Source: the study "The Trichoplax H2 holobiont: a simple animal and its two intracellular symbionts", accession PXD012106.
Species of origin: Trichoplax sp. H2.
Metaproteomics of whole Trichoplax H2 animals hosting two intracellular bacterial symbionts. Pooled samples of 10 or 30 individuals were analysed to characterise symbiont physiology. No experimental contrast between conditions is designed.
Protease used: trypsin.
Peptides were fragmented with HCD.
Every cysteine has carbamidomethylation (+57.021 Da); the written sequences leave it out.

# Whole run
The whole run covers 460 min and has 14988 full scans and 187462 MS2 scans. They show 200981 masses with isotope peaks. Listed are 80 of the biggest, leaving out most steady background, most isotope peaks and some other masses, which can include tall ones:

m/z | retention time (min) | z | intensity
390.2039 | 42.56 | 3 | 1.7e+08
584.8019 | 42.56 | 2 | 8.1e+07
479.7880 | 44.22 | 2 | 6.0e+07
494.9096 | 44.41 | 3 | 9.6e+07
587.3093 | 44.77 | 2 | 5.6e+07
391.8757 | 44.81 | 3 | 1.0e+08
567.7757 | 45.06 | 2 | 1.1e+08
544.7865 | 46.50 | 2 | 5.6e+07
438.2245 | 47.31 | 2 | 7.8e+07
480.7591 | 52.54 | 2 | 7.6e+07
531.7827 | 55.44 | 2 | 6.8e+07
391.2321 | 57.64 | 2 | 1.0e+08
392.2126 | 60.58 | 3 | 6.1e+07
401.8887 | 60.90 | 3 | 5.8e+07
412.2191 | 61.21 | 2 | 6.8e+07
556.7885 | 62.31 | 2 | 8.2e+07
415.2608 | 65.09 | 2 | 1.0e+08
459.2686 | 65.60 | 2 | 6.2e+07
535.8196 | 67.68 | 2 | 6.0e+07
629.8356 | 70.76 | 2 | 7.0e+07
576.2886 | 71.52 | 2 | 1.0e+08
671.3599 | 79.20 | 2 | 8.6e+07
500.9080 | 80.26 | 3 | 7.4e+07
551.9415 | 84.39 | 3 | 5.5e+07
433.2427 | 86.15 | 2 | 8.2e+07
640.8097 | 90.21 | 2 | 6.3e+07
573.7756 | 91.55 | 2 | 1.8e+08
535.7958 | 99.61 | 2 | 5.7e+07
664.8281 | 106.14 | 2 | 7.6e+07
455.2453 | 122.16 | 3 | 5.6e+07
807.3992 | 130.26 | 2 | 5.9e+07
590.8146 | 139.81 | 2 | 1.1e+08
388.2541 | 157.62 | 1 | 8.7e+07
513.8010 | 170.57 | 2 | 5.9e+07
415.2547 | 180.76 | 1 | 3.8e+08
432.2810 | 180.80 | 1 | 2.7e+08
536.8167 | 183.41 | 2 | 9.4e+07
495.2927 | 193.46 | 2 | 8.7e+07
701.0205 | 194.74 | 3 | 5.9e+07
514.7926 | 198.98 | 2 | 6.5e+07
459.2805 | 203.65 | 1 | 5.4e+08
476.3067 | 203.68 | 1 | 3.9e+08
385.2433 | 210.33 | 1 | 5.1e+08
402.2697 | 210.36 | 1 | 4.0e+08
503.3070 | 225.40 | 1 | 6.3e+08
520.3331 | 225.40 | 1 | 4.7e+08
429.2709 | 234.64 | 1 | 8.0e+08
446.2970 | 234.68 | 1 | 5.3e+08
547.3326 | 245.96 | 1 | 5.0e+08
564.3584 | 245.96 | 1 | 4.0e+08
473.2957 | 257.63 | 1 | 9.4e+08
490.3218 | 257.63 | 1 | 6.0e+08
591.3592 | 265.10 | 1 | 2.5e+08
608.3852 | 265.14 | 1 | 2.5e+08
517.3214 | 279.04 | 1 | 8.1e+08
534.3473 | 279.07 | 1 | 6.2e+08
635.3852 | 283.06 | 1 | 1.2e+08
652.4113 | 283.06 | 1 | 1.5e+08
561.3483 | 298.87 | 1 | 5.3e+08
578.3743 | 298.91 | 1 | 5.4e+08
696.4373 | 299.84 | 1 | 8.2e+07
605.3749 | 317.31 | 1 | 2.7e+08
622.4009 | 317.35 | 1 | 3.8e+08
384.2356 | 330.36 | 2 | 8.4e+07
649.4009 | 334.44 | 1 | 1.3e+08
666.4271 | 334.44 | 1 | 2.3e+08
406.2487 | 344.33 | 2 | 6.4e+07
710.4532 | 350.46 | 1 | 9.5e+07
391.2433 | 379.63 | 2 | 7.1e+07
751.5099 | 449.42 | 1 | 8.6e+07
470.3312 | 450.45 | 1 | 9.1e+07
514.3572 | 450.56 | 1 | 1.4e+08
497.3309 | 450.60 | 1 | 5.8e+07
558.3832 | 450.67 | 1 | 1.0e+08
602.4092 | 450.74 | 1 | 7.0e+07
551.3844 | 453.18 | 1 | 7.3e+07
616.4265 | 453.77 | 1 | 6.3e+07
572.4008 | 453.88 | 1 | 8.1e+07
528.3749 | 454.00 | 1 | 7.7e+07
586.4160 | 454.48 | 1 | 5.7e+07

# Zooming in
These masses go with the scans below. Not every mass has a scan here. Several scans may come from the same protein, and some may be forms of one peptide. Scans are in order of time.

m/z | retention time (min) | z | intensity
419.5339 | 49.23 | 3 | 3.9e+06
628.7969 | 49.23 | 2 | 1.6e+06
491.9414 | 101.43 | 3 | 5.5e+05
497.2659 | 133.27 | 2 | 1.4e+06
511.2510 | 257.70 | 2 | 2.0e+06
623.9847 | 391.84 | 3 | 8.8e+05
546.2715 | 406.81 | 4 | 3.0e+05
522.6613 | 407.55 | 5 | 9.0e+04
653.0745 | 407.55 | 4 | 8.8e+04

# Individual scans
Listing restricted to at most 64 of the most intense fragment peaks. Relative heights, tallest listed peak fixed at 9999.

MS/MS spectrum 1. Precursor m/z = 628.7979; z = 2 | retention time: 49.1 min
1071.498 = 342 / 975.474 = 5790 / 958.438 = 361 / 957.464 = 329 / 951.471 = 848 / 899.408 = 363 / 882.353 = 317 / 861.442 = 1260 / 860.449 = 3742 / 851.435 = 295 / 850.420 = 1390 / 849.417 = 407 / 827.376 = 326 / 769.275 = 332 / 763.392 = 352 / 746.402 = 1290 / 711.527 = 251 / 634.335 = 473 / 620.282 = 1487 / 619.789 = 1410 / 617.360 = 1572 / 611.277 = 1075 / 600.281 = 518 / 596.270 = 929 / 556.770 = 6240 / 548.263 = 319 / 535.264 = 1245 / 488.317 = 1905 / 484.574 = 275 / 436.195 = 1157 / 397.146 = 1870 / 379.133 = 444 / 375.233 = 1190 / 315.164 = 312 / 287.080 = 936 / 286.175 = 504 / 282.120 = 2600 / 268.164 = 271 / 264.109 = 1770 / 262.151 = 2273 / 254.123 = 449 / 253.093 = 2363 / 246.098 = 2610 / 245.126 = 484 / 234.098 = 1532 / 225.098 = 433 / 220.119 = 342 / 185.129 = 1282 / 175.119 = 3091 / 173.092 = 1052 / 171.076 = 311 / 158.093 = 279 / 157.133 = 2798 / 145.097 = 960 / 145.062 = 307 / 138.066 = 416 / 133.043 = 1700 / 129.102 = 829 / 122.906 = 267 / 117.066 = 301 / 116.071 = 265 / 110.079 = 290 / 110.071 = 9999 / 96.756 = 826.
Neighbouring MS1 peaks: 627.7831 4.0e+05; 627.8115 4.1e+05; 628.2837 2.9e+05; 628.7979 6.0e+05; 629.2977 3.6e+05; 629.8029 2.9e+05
Peak assignments:
175.119	y1 +R
262.151	y2 +S
375.233	y3 +I
488.317	y4 +I
617.360	y5 +E
746.402	y6 +E
860.449	y7 +N
975.474	y8 +D
556.770	y9++ +H
600.281	y10++ +S
145.062	b2 +GS
282.120	b3 +H
397.146	b4 +D
769.275	b7 +NEE
882.353	b8 +I
158.093	y1-NH3
245.126	y2-NH3
957.464	y8-H2O
958.438	y8-NH3
548.263	y9-NH3++
264.109	b3-H2O
379.133	b4-H2O
117.066	a2
254.123	a3
619.789	precursor-H2O++
620.282	precursor-NH3++
225.098	int SH
253.093	int HD
110.071	imm. H
Sequence: GSHDNEEIISR (confidence 99%)

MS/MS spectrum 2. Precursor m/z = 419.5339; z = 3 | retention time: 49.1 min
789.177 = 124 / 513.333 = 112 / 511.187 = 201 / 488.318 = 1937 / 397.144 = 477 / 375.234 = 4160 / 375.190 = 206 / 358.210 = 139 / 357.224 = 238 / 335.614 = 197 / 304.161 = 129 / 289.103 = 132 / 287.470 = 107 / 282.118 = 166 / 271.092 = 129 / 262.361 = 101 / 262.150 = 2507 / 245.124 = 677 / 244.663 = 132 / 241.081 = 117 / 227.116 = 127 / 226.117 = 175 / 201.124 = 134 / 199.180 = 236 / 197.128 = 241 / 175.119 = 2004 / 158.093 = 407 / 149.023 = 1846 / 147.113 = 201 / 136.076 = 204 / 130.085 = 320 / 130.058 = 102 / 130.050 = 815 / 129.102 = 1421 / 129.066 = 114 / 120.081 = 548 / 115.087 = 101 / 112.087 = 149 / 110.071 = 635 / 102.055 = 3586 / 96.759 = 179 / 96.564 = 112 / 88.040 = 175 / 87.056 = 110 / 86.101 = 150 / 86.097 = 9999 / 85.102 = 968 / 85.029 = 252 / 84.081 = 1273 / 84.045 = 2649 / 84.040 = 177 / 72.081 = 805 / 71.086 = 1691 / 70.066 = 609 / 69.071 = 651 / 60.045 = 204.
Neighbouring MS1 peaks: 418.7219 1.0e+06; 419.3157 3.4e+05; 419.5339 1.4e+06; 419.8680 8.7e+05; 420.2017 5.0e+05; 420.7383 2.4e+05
The same neutral mass as scan 1, at another charge and at about the same time. Recurring here: that scan's b3, b4, y1, y2, y3 and y4.
Peak assignments:
175.119	y1 +R
262.150	y2 +S
375.234	y3 +I
488.318	y4 +I
244.663	y4++
282.118	b3 +GSH
397.144	b4 +D
511.187	b5 +N
158.093	y1-NH3
245.124	y2-NH3
357.224	y3-H2O
358.210	y3-NH3
201.124	int IS
60.045	imm. S
84.045	imm. E-H2O
86.097	imm. L/I
87.056	imm. N
88.040	imm. D
102.055	imm. E
110.071	imm. H
112.087	imm. R-NH3
Sequence: GSHDNEEIISR (confidence 99%)

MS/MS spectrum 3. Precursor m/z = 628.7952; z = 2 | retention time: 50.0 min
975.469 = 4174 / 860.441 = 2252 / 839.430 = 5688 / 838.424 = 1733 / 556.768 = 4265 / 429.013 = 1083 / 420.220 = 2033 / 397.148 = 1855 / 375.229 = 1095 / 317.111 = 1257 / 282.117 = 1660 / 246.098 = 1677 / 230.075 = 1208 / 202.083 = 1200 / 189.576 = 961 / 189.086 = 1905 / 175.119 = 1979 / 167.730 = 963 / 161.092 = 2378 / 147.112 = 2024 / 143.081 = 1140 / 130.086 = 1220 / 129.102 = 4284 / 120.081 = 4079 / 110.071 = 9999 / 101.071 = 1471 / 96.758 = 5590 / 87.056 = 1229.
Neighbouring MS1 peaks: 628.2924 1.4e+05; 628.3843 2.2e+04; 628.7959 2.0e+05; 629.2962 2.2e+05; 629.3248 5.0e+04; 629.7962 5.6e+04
Same neutral mass as scan 2, at another charge. Shared peaks include scan 2's b3, b4, y1 and y3.
Peak assignments:
175.119	y1 +R
375.229	y3 +IS
860.441	y7
975.469	y8 +D
556.768	y9++ +H
282.117	b3 +GSH
397.148	b4 +D
87.056	imm. N
110.071	imm. H
Sequence: GSHDNEEIISR (confidence 99%)

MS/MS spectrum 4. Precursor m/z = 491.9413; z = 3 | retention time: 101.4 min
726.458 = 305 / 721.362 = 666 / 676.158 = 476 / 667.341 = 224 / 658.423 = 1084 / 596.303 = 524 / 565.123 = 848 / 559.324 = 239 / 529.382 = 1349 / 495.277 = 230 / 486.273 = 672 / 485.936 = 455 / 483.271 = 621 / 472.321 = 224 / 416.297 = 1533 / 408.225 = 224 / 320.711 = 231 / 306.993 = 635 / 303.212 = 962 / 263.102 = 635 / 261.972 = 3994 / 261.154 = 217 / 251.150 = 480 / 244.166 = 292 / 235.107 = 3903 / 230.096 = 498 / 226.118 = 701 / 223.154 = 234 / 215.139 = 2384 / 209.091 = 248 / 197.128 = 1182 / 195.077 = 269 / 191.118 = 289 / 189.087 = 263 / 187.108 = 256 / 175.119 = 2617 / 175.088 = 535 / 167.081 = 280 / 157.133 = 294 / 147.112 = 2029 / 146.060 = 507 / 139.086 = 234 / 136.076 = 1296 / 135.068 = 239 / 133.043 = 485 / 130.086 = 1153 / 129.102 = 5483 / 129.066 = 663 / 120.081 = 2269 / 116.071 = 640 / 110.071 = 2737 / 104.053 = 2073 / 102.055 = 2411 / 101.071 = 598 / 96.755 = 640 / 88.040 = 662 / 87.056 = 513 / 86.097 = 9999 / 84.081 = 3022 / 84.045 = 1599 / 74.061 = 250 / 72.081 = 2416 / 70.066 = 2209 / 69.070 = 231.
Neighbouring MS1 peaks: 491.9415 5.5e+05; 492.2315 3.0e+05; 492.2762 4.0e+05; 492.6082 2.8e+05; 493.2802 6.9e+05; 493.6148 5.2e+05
Peak assignments:
175.119	y1 +R
303.212	y2 +K
416.297	y3 +I
529.382	y4 +I
658.423	y5 +E
495.277	y8++ +EAM
559.324	y9++ +K
320.711	y5-H2O++
596.303	b5-H2O
667.341	b6-H2O
102.055	a1
215.139	a2
485.936	precursor-H2O+++
84.045	imm. E-H2O
84.081	imm. K-NH3
86.097	imm. L/I
87.056	imm. N
104.053	imm. M
486.273	precursor-H2O+++ 13C
Sequence: EINKEAMEIIKR (confidence 95%)

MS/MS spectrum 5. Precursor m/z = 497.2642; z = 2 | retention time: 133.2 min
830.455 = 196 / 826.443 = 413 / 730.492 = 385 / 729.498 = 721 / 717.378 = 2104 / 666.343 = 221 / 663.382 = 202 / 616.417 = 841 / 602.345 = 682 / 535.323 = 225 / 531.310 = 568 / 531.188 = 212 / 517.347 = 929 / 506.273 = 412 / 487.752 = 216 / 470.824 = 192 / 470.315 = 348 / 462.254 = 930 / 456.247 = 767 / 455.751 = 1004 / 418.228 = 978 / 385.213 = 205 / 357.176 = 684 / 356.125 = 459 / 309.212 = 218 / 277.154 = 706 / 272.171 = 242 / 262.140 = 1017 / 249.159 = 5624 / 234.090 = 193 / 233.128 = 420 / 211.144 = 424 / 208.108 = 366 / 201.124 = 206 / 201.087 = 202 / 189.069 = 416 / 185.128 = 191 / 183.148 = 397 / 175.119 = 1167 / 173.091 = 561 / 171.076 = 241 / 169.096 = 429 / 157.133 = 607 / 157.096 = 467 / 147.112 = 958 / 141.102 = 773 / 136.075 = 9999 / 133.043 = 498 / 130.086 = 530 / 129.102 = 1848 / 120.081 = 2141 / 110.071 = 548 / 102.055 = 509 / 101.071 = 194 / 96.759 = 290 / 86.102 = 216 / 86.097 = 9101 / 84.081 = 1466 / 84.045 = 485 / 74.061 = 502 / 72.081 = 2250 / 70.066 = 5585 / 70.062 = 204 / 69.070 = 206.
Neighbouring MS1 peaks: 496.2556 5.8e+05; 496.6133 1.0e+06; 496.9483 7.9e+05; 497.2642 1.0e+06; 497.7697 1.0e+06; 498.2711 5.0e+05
Peak assignments:
147.112	y1 +K
262.140	y2 +D
418.228	y4 +GV
531.310	y5 +I
602.345	y6 +A
717.378	y7 +D
830.455	y8 +L
277.154	b2 +YL
129.102	y1-H2O
130.086	y1-NH3
249.159	a2
157.096	int GV
157.133	int AI-CO
185.128	int AI
357.176	int DAIG
72.081	imm. V
84.081	imm. K-NH3
86.097	imm. L/I
136.075	imm. Y
Sequence: YLDAIGVDK (confidence 99%)

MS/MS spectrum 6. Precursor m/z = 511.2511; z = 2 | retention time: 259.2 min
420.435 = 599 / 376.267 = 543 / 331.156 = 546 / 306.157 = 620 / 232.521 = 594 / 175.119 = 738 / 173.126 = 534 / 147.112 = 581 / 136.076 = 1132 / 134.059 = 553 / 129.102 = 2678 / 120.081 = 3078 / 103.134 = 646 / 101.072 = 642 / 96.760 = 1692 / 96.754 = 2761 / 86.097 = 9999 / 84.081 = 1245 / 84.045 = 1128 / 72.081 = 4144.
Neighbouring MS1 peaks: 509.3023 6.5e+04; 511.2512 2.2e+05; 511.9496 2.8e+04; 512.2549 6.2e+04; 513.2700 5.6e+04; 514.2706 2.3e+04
Peak assignments: none
Sequence: none found

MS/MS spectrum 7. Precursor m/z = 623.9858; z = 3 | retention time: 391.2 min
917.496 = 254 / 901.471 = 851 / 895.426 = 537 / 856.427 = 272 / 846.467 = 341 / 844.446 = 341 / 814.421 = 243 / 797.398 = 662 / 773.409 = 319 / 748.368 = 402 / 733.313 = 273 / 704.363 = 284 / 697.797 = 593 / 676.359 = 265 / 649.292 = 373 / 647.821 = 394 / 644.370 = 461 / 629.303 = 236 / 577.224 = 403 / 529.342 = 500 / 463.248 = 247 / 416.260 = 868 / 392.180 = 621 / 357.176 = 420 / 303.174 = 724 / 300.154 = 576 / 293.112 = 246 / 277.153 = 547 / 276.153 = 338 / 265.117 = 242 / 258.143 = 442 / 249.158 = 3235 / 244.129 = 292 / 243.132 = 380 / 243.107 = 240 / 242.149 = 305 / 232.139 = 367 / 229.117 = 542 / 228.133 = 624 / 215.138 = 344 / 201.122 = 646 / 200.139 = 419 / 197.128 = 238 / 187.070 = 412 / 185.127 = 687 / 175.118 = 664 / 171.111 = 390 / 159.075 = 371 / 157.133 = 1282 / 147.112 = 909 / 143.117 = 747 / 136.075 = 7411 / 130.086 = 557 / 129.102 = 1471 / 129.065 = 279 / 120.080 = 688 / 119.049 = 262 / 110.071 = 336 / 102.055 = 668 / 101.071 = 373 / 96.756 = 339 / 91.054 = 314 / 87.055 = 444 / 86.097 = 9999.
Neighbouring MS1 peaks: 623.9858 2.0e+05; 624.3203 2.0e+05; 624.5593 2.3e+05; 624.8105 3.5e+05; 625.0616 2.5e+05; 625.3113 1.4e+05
Peak assignments:
147.112	y1 +K
276.153	y2 +E
649.292	y5 +NQM
748.368	y6 +V
895.426	y7 +F
647.821	y11++
704.363	y12++ +I
797.398	y14++ +DA
277.153	b2 +YL
392.180	b3 +D
129.102	y1-H2O
130.086	y1-NH3
258.143	y2-H2O
249.158	a2
143.117	int IG-CO
157.133	int AI-CO
159.075	int DA-CO
171.111	int IG
185.127	int AI
187.070	int DA
201.122	int LD-CO
229.117	int LD
242.149	int AIG
243.107	int NQ
244.129	int DK
300.154	int LDA
357.176	int DAIG
86.097	imm. L/I
87.055	imm. N
101.071	imm. Q
102.055	imm. E
120.080	imm. F
136.075	imm. Y
Sequence: YLDAIGVDKFVNQMEK (confidence 99%)

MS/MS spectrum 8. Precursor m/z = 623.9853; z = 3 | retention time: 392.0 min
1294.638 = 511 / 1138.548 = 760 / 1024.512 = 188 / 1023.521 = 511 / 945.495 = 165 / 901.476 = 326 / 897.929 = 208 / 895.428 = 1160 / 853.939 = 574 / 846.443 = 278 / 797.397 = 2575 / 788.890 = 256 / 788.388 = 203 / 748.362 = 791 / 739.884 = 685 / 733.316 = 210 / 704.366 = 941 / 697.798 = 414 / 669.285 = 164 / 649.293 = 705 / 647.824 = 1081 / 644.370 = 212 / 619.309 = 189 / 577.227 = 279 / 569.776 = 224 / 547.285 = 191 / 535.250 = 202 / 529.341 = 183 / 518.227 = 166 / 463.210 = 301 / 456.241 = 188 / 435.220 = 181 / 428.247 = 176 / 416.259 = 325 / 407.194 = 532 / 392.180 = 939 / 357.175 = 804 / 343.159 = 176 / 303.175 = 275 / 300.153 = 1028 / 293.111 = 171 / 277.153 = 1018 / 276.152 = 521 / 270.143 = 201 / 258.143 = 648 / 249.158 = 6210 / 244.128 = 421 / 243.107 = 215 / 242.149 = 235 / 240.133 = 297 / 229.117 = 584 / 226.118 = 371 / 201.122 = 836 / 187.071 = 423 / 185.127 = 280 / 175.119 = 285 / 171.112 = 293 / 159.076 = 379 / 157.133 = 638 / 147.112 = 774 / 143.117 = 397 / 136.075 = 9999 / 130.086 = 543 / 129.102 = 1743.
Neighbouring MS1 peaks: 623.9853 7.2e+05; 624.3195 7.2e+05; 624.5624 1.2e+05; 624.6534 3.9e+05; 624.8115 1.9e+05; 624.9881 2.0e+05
Same precursor as scan 7. Recurring here: that scan's y1, y2, y5, y6, y7, y11++, y12++ and y14++.
Peak assignments:
147.112	y1 +K
276.152	y2 +E
407.194	y3 +M
535.250	y4 +Q
649.293	y5 +N
748.362	y6 +V
895.428	y7 +F
1023.521	y8 +K
1138.548	y9 +D
569.776	y9++
619.309	y10++ +V
1294.638	y11 +G
647.824	y11++
704.366	y12++ +I
739.884	y13++ +A
797.397	y14++ +D
853.939	y15++ +L
277.153	b2 +YL
392.180	b3 +D
129.102	y1-H2O
130.086	y1-NH3
258.143	y2-H2O
518.227	y4-NH3
788.388	y14-H2O++
788.890	b14-H2O++
249.158	a2
143.117	int IG-CO
157.133	int AI-CO
159.076	int DA-CO
171.112	int IG
185.127	int AI
187.071	int DA
201.122	int LD-CO
229.117	int LD
242.149	int AIG
243.107	int NQ
244.128	int DK
300.153	int LDA
357.175	int DAIG
136.075	imm. Y
Sequence: YLDAIGVDKFVNQMEK (confidence 99%)

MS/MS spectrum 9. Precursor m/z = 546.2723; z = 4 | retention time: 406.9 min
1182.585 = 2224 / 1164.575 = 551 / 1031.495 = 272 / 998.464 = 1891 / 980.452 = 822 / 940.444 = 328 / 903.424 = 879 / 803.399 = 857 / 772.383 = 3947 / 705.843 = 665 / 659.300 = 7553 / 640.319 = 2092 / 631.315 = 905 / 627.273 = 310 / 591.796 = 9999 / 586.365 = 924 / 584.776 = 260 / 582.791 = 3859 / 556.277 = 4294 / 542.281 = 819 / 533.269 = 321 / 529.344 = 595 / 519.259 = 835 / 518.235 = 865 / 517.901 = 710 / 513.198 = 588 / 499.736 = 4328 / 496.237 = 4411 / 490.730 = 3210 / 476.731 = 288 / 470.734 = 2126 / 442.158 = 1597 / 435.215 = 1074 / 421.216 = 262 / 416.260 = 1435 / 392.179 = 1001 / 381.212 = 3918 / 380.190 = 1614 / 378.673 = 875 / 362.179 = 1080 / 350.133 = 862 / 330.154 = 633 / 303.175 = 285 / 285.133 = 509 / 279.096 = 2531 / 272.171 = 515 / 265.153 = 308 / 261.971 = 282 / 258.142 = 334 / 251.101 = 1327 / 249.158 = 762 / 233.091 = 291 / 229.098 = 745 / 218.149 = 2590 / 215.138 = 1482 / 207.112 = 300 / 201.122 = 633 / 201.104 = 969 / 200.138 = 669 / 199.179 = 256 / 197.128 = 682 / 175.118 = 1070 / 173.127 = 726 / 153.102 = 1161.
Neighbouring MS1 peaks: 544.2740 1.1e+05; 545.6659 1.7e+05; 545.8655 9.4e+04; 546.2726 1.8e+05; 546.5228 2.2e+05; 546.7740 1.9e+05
Peak assignments:
218.149	y2 +AK
381.212	y3 +Y
496.237	y4 +D
659.300	y5 +Y
330.154	y5++
772.383	y6 +L
903.424	y7 +M
380.190	b3 +EIH
435.215	b7++
998.464	b8 +E
499.736	b8++
556.277	b9++ +I
1182.585	b10 +A
591.796	b10++
640.319	b11++ +P
705.843	b12++ +M
200.138	y2-H2O
201.122	y2-NH3
362.179	b3-H2O
980.452	b8-H2O
490.730	b8-H2O++
1164.575	b10-H2O
582.791	b10-H2O++
631.315	b11-H2O++
215.138	a2
201.104	int PM-CO
229.098	int PM
251.101	int YD-CO
279.096	int YD
350.133	int DYA
392.179	int LYD
442.158	int YDY
513.198	int YDYA
Sequence: EIHGERFEIAPMLYDYAK (confidence 99%)

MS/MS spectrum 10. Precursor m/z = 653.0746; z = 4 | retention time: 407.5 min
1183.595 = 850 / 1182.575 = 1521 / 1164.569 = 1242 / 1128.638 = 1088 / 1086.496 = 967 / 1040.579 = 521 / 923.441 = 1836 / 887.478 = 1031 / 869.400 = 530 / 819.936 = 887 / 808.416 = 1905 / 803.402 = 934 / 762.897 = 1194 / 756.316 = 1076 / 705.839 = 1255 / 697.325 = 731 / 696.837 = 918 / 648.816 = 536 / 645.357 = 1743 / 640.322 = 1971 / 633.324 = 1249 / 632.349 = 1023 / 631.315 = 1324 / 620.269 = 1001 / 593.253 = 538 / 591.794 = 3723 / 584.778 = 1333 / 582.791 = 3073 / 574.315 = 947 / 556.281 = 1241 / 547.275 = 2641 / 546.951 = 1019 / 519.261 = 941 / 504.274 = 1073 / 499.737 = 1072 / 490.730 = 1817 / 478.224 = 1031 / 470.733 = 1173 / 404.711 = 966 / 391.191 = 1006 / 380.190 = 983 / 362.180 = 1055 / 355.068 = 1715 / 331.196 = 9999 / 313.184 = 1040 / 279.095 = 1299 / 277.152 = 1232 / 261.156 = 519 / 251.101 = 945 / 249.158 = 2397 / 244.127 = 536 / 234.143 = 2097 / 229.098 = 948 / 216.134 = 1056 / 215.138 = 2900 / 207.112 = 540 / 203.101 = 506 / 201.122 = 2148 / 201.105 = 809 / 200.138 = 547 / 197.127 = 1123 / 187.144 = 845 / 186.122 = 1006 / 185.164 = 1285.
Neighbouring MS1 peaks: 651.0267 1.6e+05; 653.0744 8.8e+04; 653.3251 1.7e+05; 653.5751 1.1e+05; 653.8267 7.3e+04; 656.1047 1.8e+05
Against scan 9, this peptide measures about 427.21 Da heavier. The peaks in common include that scan's b3, b8++, b9++, b10, b10++, b11++ and b12++. Shifted by that mass: that scan's y2 to 645.357 (y6 here), y3 to 808.416 (y7 here), y4 to 923.441 (y8 here), y5 to 1086.496 (y9 here).
Peak assignments:
234.143	y2 +SK
331.196	y3 +P
574.315	y5 +KD
645.357	y6 +A
808.416	y7 +Y
404.711	y7++
923.441	y8 +D
1086.496	y9 +Y
380.190	b3 +EIH
499.737	b8++
556.281	b9++ +I
1182.575	b10 +A
591.794	b10++
640.322	b11++ +P
705.839	b12++ +M
216.134	y2-H2O
313.184	y3-H2O
362.180	b3-H2O
490.730	b8-H2O++
547.275	b9-H2O++
1164.569	b10-H2O
582.791	b10-H2O++
631.315	b11-H2O++
696.837	b12-H2O++
697.325	b12-NH3++
215.138	a2
648.816	precursor-NH3++++
200.138	int AK
201.105	int PM-CO
229.098	int PM
244.127	int KD
249.158	int LY-CO
251.101	int YD-CO
277.152	int LY
279.095	int YD
478.224	int DYAK
620.269	int PMLYD
Sequence: EIHGERFEIAPMLYDYAKDPSK (confidence 99%)

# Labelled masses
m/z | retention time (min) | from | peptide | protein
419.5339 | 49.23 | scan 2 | GSHDNEEIISR | enoyl-CoA hydratase (B3S2M5)
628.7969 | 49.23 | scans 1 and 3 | GSHDNEEIISR | enoyl-CoA hydratase (B3S2M5)
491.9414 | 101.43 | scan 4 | EINKEAMEIIKR | enoyl-CoA hydratase (B3S2M5)
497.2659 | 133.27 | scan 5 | YLDAIGVDK | enoyl-CoA hydratase (B3S2M5)
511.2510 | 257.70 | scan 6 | unlabelled | -
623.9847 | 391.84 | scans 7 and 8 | YLDAIGVDKFVNQMEK | enoyl-CoA hydratase (B3S2M5)
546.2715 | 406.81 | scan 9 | EIHGERFEIAPMLYDYAK | enoyl-CoA hydratase (B3S2M5)
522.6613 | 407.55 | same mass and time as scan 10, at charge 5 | EIHGERFEIAPMLYDYAKDPSK | enoyl-CoA hydratase (B3S2M5)
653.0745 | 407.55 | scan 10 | EIHGERFEIAPMLYDYAKDPSK | enoyl-CoA hydratase (B3S2M5)

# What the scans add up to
- Scans 1, 2, 3, 4, 5, 7, 8, 9 and 10: 6 peptides of enoyl-CoA hydratase (TRIADDRAFT_58079, B3S2M5, Trichoplax adhaerens). These scans cover residues 620-631, 638-648, 692-707 and 710-731 of its 737 residues.